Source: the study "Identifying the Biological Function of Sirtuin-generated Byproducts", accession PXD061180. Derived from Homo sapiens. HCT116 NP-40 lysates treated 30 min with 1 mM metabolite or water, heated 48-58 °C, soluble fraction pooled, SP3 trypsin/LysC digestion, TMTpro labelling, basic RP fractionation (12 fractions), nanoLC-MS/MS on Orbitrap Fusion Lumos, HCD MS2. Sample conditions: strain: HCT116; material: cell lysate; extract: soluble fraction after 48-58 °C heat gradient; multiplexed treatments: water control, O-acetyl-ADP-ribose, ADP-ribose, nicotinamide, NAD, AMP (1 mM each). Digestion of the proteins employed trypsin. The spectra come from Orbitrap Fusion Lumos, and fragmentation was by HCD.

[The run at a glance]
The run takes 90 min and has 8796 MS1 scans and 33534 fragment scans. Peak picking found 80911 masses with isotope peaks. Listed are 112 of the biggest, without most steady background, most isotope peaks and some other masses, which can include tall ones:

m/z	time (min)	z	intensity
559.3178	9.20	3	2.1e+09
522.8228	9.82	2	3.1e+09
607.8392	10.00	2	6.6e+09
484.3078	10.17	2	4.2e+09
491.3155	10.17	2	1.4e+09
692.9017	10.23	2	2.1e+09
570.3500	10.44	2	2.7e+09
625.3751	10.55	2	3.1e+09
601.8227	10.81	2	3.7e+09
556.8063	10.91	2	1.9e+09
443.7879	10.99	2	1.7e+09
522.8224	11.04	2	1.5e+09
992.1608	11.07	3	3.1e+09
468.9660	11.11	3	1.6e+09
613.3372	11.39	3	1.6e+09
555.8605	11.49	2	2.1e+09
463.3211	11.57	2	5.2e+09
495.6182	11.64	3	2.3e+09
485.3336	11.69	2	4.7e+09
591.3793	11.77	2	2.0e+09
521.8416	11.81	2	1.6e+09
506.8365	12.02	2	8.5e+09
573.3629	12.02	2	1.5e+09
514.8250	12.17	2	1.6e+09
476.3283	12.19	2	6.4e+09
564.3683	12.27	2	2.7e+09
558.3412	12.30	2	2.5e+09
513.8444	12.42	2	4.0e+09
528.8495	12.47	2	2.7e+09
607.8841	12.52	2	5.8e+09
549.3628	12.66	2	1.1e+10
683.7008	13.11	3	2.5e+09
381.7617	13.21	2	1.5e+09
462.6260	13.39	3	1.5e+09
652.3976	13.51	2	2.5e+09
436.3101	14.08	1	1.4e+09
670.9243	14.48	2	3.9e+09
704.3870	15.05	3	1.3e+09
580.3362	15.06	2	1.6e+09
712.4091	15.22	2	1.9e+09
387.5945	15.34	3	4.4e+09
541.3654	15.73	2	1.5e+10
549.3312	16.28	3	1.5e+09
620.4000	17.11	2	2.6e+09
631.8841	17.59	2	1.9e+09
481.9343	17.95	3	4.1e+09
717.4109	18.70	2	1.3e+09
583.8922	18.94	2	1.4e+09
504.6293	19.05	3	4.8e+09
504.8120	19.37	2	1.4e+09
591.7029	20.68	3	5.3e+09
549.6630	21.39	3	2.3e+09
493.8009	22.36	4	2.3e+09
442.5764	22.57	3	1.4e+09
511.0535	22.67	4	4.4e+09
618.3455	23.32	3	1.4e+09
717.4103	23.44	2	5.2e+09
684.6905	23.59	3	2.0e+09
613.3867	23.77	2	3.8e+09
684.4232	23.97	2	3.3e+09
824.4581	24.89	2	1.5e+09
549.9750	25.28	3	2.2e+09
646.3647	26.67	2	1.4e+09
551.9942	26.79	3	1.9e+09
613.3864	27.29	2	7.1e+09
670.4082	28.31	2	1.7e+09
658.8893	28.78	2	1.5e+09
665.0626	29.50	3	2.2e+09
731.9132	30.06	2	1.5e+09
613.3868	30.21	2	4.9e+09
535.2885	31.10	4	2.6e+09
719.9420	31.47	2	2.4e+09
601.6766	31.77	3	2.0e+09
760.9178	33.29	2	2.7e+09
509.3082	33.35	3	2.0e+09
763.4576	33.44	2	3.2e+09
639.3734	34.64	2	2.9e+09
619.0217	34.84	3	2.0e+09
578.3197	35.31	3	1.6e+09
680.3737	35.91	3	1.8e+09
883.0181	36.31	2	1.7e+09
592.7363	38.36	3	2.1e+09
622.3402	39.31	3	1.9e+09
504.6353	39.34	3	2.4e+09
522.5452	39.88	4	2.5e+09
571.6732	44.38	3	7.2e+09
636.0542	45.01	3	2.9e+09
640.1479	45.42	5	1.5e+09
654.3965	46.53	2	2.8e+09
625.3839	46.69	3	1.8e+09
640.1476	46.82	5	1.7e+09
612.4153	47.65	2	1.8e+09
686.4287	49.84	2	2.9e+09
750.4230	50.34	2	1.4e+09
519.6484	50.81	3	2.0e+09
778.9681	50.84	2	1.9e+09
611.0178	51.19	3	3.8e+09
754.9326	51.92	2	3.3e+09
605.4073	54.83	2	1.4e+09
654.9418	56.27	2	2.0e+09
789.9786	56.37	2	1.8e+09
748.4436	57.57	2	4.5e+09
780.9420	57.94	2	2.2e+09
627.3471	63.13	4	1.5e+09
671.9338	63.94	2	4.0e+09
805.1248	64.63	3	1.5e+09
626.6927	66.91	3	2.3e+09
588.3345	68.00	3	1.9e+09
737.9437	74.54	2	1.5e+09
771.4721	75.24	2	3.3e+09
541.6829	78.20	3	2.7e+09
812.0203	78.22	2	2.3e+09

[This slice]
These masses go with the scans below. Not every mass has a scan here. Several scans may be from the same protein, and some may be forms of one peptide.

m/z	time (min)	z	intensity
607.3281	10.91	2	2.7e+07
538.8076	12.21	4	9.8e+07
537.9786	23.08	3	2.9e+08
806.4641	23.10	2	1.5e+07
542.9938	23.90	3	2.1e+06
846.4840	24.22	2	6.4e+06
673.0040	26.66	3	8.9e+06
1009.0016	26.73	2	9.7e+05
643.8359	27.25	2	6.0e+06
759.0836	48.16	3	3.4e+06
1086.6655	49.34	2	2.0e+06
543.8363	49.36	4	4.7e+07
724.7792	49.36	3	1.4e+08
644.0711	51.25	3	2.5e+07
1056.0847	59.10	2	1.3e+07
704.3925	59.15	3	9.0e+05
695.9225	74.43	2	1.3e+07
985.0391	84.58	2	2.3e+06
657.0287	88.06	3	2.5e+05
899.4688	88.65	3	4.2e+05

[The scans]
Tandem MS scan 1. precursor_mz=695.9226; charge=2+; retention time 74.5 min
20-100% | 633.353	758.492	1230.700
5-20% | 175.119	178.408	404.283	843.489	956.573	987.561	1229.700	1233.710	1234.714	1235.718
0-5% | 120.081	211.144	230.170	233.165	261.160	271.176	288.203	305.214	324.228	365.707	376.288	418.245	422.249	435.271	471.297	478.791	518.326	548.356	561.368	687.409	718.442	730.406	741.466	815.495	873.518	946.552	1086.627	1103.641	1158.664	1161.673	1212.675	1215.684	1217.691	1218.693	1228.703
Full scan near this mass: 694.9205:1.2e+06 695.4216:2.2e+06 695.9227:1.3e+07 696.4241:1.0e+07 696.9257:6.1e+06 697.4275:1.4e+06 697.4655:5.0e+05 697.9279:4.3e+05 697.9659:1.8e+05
Suggested sequence: [+304.2071]-VNDPLIFIR
Posterior probability: 0.99
Source protein: SOSS complex subunit B2 (NABP1, Q96AH0)
Assigned peaks:
mz,ion
175.119,y1+ +R
288.203,y2+ +I
435.271,y3+ +F
548.356,y4+ +I
758.492,y6+ +PL
873.518,y7+ +D
987.561,y8+ +N
404.283,b1+ +[+304.2071]-V
518.326,b2+ +N
633.353,b3+ +D
730.406,b4+ +P
843.489,b5+ +L
956.573,b6+ +I
1103.641,b7+ +F
271.176,y2-NH3+
418.245,y3-NH3+
741.466,y6-NH3+
376.288,a1+
815.495,a5+
687.409,precursor-NH3++
211.144,PL internal
233.165,IF-CO internal
261.160,IF internal
324.228,PLI internal
471.297,PLIF internal
120.081,Imm-F
305.214,whole tag

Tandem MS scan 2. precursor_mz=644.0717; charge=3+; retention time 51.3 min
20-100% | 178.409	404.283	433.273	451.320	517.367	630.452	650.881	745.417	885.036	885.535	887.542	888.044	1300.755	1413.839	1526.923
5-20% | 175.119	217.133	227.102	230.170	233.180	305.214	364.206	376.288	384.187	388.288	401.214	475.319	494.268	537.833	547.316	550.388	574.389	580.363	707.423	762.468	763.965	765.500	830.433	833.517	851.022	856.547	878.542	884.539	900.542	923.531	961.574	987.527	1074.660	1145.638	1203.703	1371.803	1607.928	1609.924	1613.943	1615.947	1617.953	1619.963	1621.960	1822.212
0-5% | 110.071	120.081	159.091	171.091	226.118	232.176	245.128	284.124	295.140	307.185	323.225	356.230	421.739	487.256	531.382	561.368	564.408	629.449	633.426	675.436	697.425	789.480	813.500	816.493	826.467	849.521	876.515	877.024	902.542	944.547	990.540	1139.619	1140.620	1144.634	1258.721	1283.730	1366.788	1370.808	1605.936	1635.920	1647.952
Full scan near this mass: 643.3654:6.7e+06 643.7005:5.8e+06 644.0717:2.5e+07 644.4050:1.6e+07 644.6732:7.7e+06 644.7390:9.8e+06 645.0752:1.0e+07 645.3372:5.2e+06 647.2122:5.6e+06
Suggested sequence: [+304.2071]-VILPEIQK[+304.2071]PER
Posterior probability: 0.99
Source protein: Protein transport protein Sec61 subunit alpha isoform 1 (SEC61A1, P61619)
Assigned peaks:
mz,ion
175.119,y1+ +R
401.214,y3+ +PE
833.517,y4+ +K[+304.2071]
961.574,y5+ +Q
1074.660,y6+ +I
537.833,y6++
1203.703,y7+ +E
1300.755,y8+ +P
650.881,y8++
1413.839,y9+ +L
707.423,y9++
1526.923,y10+ +I
763.965,y10++
404.283,b1+ +[+304.2071]-V
517.367,b2+ +I
630.452,b3+ +L
856.547,b5+ +PE
765.500,b8++ +IQK[+304.2071]
878.542,b10++ +PE
384.187,y3-NH3+
816.493,y4-NH3+
944.547,y5-NH3+
1283.730,y8-NH3+
376.288,a1+
900.542,PEIQK[+304.2071] internal
305.214,whole tag

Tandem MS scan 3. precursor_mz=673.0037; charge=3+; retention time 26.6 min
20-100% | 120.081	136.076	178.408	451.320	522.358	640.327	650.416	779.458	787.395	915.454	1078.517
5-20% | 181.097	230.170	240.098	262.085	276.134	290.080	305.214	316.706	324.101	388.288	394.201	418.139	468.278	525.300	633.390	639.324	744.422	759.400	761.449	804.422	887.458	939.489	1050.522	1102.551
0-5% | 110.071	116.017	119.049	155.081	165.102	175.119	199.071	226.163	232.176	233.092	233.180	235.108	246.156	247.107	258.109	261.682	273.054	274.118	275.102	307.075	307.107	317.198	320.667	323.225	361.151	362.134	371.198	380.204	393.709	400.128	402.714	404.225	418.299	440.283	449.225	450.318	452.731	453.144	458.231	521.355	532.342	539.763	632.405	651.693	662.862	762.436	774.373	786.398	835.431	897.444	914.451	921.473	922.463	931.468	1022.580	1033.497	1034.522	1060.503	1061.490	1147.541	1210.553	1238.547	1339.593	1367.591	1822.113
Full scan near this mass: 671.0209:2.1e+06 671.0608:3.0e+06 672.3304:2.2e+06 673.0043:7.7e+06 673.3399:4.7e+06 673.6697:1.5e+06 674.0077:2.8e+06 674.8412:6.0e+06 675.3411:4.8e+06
Suggested sequence: [+304.2071]-YGDFQYC[+57.0215]EQAK[+304.2071]
Posterior probability: 0.99
Source protein: E3 ubiquitin-protein ligase UBR2 (UBR2, Q8IWV8)
Assigned peaks:
mz,ion
451.320,y1+ +K[+304.2071]
226.163,y1++
522.358,y2+ +A
261.682,y2++
650.416,y3+ +Q
779.458,y4+ +E
939.489,y5+ +C[+57.0215]
1102.551,y6+ +Y
468.278,b1+ +[+304.2071]-Y
525.300,b2+ +G
640.327,b3+ +D
787.395,b4+ +F
915.454,b5+ +Q
1078.517,b6+ +Y
1238.547,b7+ +C[+57.0215]
1367.591,b8+ +E
632.405,y3-H2O+
633.390,y3-NH3+
317.198,y3-NH3++
761.449,y4-H2O+
762.436,y4-NH3+
921.473,y5-H2O+
922.463,y5-NH3+
897.444,b5-H2O+
1060.503,b6-H2O+
1061.490,b6-NH3+
440.283,a1+
759.400,a4+
887.458,a5+
1050.522,a6+
1210.553,a7+
1339.593,a8+
240.098,EQ-H2O internal
258.109,EQ internal
262.085,C[+57.0215]E-CO internal
276.134,FQ internal
290.080,C[+57.0215]E internal
324.101,YC[+57.0215] internal
400.128,C[+57.0215]EQ-H2O internal
418.139,C[+57.0215]EQ internal
453.144,YC[+57.0215]E internal
120.081,Imm-F
136.076,Imm-Y
305.214,whole tag

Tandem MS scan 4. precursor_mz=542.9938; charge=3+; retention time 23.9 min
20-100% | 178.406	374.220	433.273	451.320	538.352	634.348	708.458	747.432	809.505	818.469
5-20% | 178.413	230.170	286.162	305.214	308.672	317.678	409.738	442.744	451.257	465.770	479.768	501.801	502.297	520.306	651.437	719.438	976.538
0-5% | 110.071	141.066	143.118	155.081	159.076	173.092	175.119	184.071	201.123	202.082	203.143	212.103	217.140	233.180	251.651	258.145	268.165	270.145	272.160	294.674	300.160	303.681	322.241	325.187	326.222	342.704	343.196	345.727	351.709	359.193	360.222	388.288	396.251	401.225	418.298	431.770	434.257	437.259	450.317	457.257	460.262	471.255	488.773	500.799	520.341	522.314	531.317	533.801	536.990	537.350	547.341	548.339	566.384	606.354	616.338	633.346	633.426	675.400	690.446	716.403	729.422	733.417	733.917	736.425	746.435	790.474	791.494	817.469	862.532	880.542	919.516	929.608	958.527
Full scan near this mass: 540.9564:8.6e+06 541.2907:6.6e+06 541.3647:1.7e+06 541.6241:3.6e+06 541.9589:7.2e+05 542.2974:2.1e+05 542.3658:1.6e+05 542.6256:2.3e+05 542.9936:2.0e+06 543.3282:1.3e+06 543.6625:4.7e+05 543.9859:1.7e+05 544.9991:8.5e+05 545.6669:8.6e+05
Suggested sequence: [+304.2071]-QSNLATGLSK[+304.2071]
Posterior probability: 0.99
Source protein: SH3 domain-containing protein 19 (SH3D19, Q5HYK7)
Assigned peaks:
mz,ion
451.320,y1+ +K[+304.2071]
538.352,y2+ +S
651.437,y3+ +L
326.222,y3++
708.458,y4+ +G
809.505,y5+ +T
880.542,y6+ +A
433.273,b1+ +[+304.2071]-Q
520.306,b2+ +S
634.348,b3+ +N
747.432,b4+ +L
818.469,b5+ +A
919.516,b6+ +T
976.538,b7+ +G
520.341,y2-H2O+
633.426,y3-H2O+
690.446,y4-H2O+
345.727,y4-H2O++
791.494,y5-H2O+
396.251,y5-H2O++
862.532,y6-H2O+
431.770,y6-H2O++
502.297,b2-H2O+
616.338,b3-H2O+
729.422,b4-H2O+
958.527,b7-H2O+
606.354,a3+
719.438,a4+
790.474,a5+
536.990,precursor-H2O+++
141.066,TG-H2O internal
155.081,AT-H2O internal
159.076,TG internal
173.092,AT internal
184.071,SN-H2O internal
201.123,LS internal
202.082,SN internal
258.145,GLS internal
272.160,TGL internal
343.196,LATG internal
359.193,TGLS internal
305.214,whole tag

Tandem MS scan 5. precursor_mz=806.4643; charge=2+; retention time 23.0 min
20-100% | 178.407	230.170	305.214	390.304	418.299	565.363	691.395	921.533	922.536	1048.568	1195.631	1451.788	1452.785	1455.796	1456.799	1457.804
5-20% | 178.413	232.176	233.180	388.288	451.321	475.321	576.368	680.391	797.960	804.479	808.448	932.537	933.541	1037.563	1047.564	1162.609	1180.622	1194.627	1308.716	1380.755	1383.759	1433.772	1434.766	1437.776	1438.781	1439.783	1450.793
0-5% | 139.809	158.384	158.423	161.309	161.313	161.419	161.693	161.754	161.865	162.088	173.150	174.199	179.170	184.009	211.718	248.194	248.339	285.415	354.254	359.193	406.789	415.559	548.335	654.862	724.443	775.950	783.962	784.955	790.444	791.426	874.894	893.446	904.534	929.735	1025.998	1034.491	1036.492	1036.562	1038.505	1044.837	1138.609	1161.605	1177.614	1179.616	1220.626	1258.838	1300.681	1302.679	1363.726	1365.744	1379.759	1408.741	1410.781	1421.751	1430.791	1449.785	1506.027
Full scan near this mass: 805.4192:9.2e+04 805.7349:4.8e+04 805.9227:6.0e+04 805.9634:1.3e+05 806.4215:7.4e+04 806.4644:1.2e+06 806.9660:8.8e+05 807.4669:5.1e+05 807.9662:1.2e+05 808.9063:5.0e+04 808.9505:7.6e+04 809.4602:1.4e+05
Suggested sequence: [+304.2071]-IGTDIQDNK[+304.2071]
Posterior probability: 0.99
Source protein: Farnesyl pyrophosphate synthase (FDPS, P14324)
Assigned peaks:
mz,ion
451.321,y1+ +K[+304.2071]
565.363,y2+ +N
680.391,y3+ +D
808.448,y4+ +Q
921.533,y5+ +I
1036.562,y6+ +D
1194.627,y8+ +GT
418.299,b1+ +[+304.2071]-I
475.321,b2+ +G
576.368,b3+ +T
691.395,b4+ +D
804.479,b5+ +I
932.537,b6+ +Q
1047.564,b7+ +D
1161.605,b8+ +N
548.335,y2-NH3+
790.444,y4-H2O+
791.426,y4-NH3+
390.304,a1+
305.214,whole tag
922.536,y5+ isotope

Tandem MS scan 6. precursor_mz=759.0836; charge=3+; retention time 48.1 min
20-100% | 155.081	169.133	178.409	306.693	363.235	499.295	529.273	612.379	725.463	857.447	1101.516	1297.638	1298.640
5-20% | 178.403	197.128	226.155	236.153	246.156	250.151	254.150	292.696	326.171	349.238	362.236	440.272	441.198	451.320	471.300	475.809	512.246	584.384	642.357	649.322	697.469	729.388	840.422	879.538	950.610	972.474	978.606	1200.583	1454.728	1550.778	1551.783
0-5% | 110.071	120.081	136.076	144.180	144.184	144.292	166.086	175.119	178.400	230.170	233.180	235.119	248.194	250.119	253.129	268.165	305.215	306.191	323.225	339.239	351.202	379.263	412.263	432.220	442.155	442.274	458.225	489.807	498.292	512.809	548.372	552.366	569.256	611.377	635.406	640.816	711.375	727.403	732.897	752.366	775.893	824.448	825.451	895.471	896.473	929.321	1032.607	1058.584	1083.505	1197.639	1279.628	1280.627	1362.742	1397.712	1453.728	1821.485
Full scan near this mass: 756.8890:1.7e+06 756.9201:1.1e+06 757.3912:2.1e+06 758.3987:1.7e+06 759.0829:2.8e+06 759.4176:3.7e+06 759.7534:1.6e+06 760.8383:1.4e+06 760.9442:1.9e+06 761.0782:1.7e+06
Suggested sequence: [+304.2071]-GHLLPGVPVEDQSLPGEAR
Posterior probability: 0.99
Source protein: Isoform 4 of Microtubule-associated protein 4 (MAP4, P27816-4)
Assigned peaks:
mz,ion
175.119,y1+ +R
246.156,y2+ +A
432.220,y4+ +GE
529.273,y5+ +P
642.357,y6+ +L
729.388,y7+ +S
857.447,y8+ +Q
972.474,y9+ +D
1101.516,y10+ +E
1200.583,y11+ +V
1297.638,y12+ +P
649.322,y12++
1453.728,y14+ +GV
1550.778,y15+ +P
775.893,y15++
362.236,b1+ +[+304.2071]-G
499.295,b2+ +H
250.151,b2++
612.379,b3+ +L
306.693,b3++
725.463,b4+ +L
363.235,b4++
879.538,b6+ +PG
440.272,b6++
978.606,b7+ +V
489.807,b7++
512.246,y5-NH3+
711.375,y7-H2O+
840.422,y8-NH3+
1083.505,y10-H2O+
1279.628,y12-H2O+
471.300,a2+
584.384,a3+
697.469,a4+
950.610,a7+
155.081,PG internal
169.133,VP-CO internal
197.128,VP internal
254.150,PGV internal
268.165,LPG internal
326.171,PVE internal
351.202,PGVP internal
441.198,PVED internal
569.256,PVEDQ internal
110.071,Imm-H
305.215,whole tag
1280.627,y12-H2O+ isotope
1298.640,y12+ isotope
1551.783,y15+ isotope

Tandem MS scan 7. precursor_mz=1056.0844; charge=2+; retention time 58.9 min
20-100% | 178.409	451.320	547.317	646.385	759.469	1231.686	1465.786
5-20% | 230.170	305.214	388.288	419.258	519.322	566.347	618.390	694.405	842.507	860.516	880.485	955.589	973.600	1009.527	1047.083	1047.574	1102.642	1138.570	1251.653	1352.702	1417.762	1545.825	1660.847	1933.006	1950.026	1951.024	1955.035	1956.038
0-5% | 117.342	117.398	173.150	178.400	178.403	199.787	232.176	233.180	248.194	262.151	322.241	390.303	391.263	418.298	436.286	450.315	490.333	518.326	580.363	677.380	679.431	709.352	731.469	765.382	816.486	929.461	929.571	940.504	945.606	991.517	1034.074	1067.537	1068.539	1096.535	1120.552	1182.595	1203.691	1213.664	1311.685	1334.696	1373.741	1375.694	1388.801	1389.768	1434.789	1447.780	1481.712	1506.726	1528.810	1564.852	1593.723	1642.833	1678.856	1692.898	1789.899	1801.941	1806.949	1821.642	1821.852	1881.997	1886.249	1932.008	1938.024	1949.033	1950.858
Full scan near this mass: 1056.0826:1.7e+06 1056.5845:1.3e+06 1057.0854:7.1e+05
Suggested sequence: [+304.2071]-NQVLTLEEWQDK[+304.2071]
Posterior probability: 0.99
Source protein: Thiopurine S-methyltransferase (TPMT, P51580)
Assigned peaks:
mz,ion
451.320,y1+ +K[+304.2071]
566.347,y2+ +D
694.405,y3+ +Q
880.485,y4+ +W
1009.527,y5+ +E
1138.570,y6+ +E
1251.653,y7+ +L
1352.702,y8+ +T
1465.786,y9+ +L
1564.852,y10+ +V
419.258,b1+ +[+304.2071]-N
547.317,b2+ +Q
646.385,b3+ +V
759.469,b4+ +L
860.516,b5+ +T
973.600,b6+ +L
1102.642,b7+ +E
1231.686,b8+ +E
1417.762,b9+ +W
1545.825,b10+ +Q
1660.847,b11+ +D
677.380,y3-NH3+
991.517,y5-H2O+
1120.552,y6-H2O+
1334.696,y8-H2O+
1447.780,y9-H2O+
842.507,b5-H2O+
955.589,b6-H2O+
1213.664,b8-H2O+
1528.810,b10-NH3+
1642.833,b11-H2O+
391.263,a1+
519.322,a2+
618.390,a3+
731.469,a4+
945.606,a6+
1203.691,a8+
1389.768,a9+
1047.083,precursor-H2O++
1047.574,precursor-NH3++
305.214,whole tag

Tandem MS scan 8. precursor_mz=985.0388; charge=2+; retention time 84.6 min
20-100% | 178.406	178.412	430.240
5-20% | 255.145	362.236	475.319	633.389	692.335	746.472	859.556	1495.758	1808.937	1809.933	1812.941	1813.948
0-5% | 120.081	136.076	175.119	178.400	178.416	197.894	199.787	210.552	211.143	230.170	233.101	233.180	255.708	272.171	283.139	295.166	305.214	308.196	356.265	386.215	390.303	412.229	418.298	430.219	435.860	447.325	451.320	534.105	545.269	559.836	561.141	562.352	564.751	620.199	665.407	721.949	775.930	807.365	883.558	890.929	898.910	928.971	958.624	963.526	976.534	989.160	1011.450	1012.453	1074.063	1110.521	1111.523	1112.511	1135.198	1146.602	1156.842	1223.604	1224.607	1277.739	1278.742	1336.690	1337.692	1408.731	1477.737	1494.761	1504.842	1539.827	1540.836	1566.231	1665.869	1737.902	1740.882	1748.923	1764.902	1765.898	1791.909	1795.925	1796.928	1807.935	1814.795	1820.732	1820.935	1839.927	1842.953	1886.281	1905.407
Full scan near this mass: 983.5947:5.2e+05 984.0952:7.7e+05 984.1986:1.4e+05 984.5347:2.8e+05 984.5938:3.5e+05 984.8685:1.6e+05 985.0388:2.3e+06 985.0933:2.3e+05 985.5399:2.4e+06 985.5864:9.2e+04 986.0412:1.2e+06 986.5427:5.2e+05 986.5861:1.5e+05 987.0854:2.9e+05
Suggested sequence: [+304.2071]-GISALIVGFDFDGTPR
Posterior probability: 0.99
Source protein: Proteasome subunit alpha type-7 (PSMA7, O14818)
Assigned peaks:
mz,ion
175.119,y1+ +R
272.171,y2+ +P
430.240,y4+ +GT
545.269,y5+ +D
692.335,y6+ +F
807.365,y7+ +D
1011.450,y9+ +GF
1110.521,y10+ +V
1223.604,y11+ +I
1336.690,y12+ +L
1494.761,y14+ +SA
362.236,b1+ +[+304.2071]-G
475.319,b2+ +I
562.352,b3+ +S
633.389,b4+ +A
746.472,b5+ +L
859.556,b6+ +I
958.624,b7+ +V
1277.739,b10+ +GFD
1539.827,b12+ +FD
255.145,y2-NH3+
412.229,y4-H2O+
1477.737,y14-NH3+
447.325,a2+
120.081,Imm-F
305.214,whole tag
1012.453,y9+ isotope
1111.523,y10+ isotope
1224.607,y11+ isotope
1337.692,y12+ isotope

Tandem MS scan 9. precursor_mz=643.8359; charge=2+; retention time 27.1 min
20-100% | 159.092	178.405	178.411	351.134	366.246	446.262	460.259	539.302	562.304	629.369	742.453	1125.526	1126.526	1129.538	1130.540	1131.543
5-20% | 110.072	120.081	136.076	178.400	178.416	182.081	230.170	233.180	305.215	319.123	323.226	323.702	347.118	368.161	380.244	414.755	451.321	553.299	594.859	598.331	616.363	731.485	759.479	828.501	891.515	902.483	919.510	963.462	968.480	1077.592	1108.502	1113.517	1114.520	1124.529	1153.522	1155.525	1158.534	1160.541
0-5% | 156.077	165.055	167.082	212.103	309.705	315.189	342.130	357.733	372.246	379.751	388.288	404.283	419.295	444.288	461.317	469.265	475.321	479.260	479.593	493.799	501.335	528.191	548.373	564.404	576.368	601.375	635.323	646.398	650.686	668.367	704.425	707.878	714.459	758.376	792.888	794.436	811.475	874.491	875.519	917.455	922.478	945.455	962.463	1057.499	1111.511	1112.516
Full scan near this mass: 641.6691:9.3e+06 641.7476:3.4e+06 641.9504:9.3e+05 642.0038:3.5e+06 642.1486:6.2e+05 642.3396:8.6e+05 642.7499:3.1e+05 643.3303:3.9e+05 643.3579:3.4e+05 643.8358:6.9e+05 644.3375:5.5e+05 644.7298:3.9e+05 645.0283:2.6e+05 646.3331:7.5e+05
Suggested sequence: [+304.2071]-RGQIC[+57.0215]WY
Posterior probability: 0.95
Source protein: Farnesyl pyrophosphate synthase (FDPS, P14324)
Assigned peaks:
mz,ion
182.081,y1+ +Y
368.161,y2+ +W
528.191,y3+ +C[+57.0215]
461.317,b1+ +[+304.2071]-R
646.398,b3+ +GQ
759.479,b4+ +I
380.244,b4++
919.510,b5+ +C[+57.0215]
460.259,b5++
553.299,b6++ +W
629.369,b3-NH3+
742.453,b4-NH3+
902.483,b5-NH3+
731.485,a4+
891.515,a5+
635.323,precursor-NH3++
136.076,Imm-Y
159.092,Imm-W
305.215,whole tag

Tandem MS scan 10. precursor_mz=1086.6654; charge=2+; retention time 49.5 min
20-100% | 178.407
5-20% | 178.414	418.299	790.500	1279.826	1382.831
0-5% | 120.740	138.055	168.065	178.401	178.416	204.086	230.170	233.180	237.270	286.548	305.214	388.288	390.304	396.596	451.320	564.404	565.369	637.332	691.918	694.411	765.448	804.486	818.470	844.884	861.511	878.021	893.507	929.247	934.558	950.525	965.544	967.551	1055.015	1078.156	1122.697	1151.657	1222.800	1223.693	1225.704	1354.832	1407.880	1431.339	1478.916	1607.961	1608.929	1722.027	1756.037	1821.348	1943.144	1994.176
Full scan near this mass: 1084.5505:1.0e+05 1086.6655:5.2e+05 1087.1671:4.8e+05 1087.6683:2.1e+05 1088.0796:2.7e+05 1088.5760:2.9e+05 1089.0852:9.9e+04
Suggested sequence: [+304.2071]-LFEAQGK[+304.2071]PELK[+304.2071]
Posterior probability: 0.99
Source protein: p53 and DNA damage-regulated protein 1 (PDRG1, Q9NUG6)
Assigned peaks:
mz,ion
451.320,y1+ +K[+304.2071]
564.404,y2+ +L
790.500,y4+ +PE
1222.800,y5+ +K[+304.2071]
1279.826,y6+ +G
1407.880,y7+ +Q
1478.916,y8+ +A
1607.961,y9+ +E
804.486,y9++
878.021,y10++ +F
418.299,b1+ +[+304.2071]-L
565.369,b2+ +F
694.411,b3+ +E
765.448,b4+ +A
893.507,b5+ +Q
950.525,b6+ +G
1382.831,b7+ +K[+304.2071]
691.918,b7++
1608.929,b9+ +PE
1722.027,b10+ +L
861.511,b10++
390.304,a1+
1354.832,a7+
1078.156,precursor-NH3++
305.214,whole tag

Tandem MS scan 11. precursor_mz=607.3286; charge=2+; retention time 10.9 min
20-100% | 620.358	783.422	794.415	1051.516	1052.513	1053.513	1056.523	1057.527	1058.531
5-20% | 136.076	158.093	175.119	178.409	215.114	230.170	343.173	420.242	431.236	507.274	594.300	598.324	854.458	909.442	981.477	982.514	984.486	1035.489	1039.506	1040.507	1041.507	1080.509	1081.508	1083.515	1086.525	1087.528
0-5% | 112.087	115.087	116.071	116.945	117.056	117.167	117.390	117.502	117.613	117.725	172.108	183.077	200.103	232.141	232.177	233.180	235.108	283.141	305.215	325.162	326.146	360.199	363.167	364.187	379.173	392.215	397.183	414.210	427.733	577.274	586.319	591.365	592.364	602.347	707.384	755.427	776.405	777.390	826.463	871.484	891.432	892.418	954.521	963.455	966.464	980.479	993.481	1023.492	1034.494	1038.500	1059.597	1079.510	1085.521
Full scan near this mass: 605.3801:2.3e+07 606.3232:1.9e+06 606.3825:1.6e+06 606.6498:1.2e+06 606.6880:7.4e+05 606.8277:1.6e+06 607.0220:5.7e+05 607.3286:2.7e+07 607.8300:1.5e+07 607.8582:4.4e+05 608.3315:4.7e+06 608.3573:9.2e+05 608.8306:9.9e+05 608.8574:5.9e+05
Suggested sequence: [+304.2071]-DSLYAQGR
Posterior probability: 0.99
Source protein: Ribosomal protein eL42-like (RPL36AL, Q969Q0)
Assigned peaks:
mz,ion
175.119,y1+ +R
232.141,y2+ +G
360.199,y3+ +Q
431.236,y4+ +A
594.300,y5+ +Y
707.384,y6+ +L
794.415,y7+ +S
420.242,b1+ +[+304.2071]-D
507.274,b2+ +S
620.358,b3+ +L
783.422,b4+ +Y
854.458,b5+ +A
982.514,b6+ +Q
158.093,y1-NH3+
215.114,y2-NH3+
343.173,y3-NH3+
414.210,y4-NH3+
577.274,y5-NH3+
776.405,y7-H2O+
777.390,y7-NH3+
602.347,b3-H2O+
592.364,a3+
755.427,a4+
826.463,a5+
954.521,a6+
598.324,precursor-H2O++
363.167,YAQ internal
364.187,SLY internal
112.087,Imm-R-NH3
136.076,Imm-Y
305.215,whole tag

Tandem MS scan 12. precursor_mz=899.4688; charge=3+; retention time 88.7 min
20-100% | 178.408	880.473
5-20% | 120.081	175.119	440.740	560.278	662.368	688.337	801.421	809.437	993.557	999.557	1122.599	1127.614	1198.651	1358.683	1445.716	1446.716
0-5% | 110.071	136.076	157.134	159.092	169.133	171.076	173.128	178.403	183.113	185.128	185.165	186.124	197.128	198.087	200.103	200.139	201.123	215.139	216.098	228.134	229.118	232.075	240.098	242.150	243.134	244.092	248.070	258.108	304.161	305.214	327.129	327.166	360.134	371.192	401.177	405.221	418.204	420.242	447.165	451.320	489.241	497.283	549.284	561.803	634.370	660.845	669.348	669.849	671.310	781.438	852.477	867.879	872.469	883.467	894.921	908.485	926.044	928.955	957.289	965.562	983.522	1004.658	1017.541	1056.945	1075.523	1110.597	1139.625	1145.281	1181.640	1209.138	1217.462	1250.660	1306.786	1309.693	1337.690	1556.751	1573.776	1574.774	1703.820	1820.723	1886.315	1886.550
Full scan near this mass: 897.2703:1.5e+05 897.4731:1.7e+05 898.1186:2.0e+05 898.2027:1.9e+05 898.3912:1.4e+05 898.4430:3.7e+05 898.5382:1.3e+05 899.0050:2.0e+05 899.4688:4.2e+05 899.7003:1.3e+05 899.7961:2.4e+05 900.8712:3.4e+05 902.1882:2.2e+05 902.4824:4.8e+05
Suggested sequence: unassigned
Part of the spectrum fits: [+304.2071]-DELFALEQSC[+57.0215]AQVVLQAANER/3 at m/z 899.13, with y1+ 175.119, y2+ 304.161, y3+ 418.204, y4+ 489.241, b2+ 549.284, y5+ 560.278, b3+ 662.368, y6+ 688.337, y7+ 801.421, b4+ 809.437, b5+ 880.473, b6+ 993.557, y9+ 999.557, b7+ 1122.599, y10+ 1127.614, y11+ 1198.651, b8+ 1250.660, b9+ 1337.690, y12+ 1358.683, y13+ 1445.716, y14+ 1573.776

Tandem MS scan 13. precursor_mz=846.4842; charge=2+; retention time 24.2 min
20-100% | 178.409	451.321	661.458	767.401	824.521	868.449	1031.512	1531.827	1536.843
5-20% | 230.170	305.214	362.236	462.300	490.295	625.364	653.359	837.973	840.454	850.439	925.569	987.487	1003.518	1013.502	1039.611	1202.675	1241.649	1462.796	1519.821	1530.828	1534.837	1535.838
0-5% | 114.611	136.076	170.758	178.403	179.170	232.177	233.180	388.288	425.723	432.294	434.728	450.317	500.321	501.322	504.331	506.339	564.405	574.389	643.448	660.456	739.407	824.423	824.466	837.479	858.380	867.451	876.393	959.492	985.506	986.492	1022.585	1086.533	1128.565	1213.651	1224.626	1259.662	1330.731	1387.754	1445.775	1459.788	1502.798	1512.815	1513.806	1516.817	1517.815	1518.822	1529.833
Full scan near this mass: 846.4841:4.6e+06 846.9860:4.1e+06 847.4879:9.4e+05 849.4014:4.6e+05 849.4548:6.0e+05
Suggested sequence: [+304.2071]-GQYNTYPIK[+304.2071]
Posterior probability: 0.99
Source protein: Protein transport protein Sec61 subunit alpha isoform 1 (SEC61A1, P61619)
Assigned peaks:
mz,ion
451.321,y1+ +K[+304.2071]
564.405,y2+ +I
661.458,y3+ +P
824.521,y4+ +Y
925.569,y5+ +T
1039.611,y6+ +N
1202.675,y7+ +Y
1330.731,y8+ +Q
362.236,b1+ +[+304.2071]-G
490.295,b2+ +Q
653.359,b3+ +Y
767.401,b4+ +N
868.449,b5+ +T
1031.512,b6+ +Y
1128.565,b7+ +P
1241.649,b8+ +I
643.448,y3-H2O+
1022.585,y6-NH3+
850.439,b5-H2O+
1013.502,b6-H2O+
1224.626,b8-NH3+
462.300,a2+
625.364,a3+
739.407,a4+
840.454,a5+
1003.518,a6+
1213.651,a8+
837.479,precursor-H2O++
837.973,precursor-NH3++
136.076,Imm-Y
305.214,whole tag

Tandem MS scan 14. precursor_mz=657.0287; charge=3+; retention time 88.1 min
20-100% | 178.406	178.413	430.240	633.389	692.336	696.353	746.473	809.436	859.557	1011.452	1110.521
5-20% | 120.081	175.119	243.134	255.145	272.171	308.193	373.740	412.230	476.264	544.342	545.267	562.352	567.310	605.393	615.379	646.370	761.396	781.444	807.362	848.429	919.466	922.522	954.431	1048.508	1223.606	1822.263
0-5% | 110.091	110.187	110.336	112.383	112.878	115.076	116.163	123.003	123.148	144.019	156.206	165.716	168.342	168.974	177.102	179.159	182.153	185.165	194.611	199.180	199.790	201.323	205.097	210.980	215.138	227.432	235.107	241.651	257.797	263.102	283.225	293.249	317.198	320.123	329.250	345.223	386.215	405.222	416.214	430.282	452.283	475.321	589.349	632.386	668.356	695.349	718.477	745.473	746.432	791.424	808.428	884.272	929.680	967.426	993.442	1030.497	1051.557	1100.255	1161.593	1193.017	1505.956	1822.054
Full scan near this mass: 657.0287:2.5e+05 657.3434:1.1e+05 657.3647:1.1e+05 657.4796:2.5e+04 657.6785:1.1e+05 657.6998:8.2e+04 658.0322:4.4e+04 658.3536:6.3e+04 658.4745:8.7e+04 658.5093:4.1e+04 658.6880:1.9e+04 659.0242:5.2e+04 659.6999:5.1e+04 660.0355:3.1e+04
The same neutral mass as scan 8, in a different charge state, but 3 min later. Recurring here: scan 8's y2+, y4+, y5+, y6+, y7+, y9+, y10+ and y11+.
Suggested sequence: [+304.2071]-GISALIVGFDFDGTPR
Posterior probability: 0.99
Source protein: Proteasome subunit alpha type-7 (PSMA7, O14818)
Assigned peaks:
mz,ion
175.119,y1+ +R
272.171,y2+ +P
430.240,y4+ +GT
545.267,y5+ +D
692.336,y6+ +F
807.362,y7+ +D
954.431,y8+ +F
1011.452,y9+ +G
1110.521,y10+ +V
1223.606,y11+ +I
475.321,b2+ +[+304.2071]-GI
562.352,b3+ +S
633.389,b4+ +A
746.473,b5+ +L
859.557,b6+ +I
255.145,y2-NH3+
412.230,y4-H2O+
993.442,y9-H2O+
544.342,b3-H2O+
615.379,b4-H2O+
605.393,a4+
718.477,a5+
177.102,GF-CO internal
205.097,GF internal
235.107,FD-CO internal
263.102,FD internal
320.123,GFD internal
120.081,Imm-F

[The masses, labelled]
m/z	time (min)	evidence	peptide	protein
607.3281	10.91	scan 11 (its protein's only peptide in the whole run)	[+304.2071]-DSLYAQGR	RPL36AL (rests on one peptide)
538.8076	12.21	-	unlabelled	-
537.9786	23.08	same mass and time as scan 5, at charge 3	[+304.2071]-IGTDIQDNK[+304.2071]	FDPS
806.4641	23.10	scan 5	[+304.2071]-IGTDIQDNK[+304.2071]	FDPS
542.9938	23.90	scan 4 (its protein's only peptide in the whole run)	[+304.2071]-QSNLATGLSK[+304.2071]	SH3D19 (rests on one peptide)
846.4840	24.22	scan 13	[+304.2071]-GQYNTYPIK[+304.2071]	SEC61A1
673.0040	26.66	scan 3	[+304.2071]-YGDFQYC[+57.0215]EQAK[+304.2071]	UBR2
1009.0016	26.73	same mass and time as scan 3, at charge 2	[+304.2071]-YGDFQYC[+57.0215]EQAK[+304.2071]	UBR2
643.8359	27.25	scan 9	[+304.2071]-RGQIC[+57.0215]WY	FDPS
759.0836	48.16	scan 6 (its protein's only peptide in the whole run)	[+304.2071]-GHLLPGVPVEDQSLPGEAR	MAP4 (rests on one peptide)
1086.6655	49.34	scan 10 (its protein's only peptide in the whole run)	[+304.2071]-LFEAQGK[+304.2071]PELK[+304.2071]	PDRG1 (rests on one peptide)
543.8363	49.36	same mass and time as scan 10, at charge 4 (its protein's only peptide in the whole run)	[+304.2071]-LFEAQGK[+304.2071]PELK[+304.2071]	PDRG1 (rests on one peptide)
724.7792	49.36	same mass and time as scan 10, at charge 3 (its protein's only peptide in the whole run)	[+304.2071]-LFEAQGK[+304.2071]PELK[+304.2071]	PDRG1 (rests on one peptide)
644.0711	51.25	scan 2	[+304.2071]-VILPEIQK[+304.2071]PER	SEC61A1
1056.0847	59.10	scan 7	[+304.2071]-NQVLTLEEWQDK[+304.2071]	TPMT
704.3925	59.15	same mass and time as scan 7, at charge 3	[+304.2071]-NQVLTLEEWQDK[+304.2071]	TPMT
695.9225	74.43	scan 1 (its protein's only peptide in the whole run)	[+304.2071]-VNDPLIFIR	NABP1 (rests on one peptide)
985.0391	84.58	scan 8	[+304.2071]-GISALIVGFDFDGTPR	PSMA7
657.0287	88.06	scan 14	[+304.2071]-GISALIVGFDFDGTPR	PSMA7
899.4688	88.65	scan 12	unlabelled	-

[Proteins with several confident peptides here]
- Scans 2 and 13: 2 peptides of Protein transport protein Sec61 subunit alpha isoform 1 (SEC61A1, P61619). These scans cover residues 14-24 and 274-282 of its 476 residues.
- Scans 5 and 9: 2 peptides of Farnesyl pyrophosphate synthase (FDPS, P14324). These scans cover residues 179-185 and 324-332 of its 419 residues.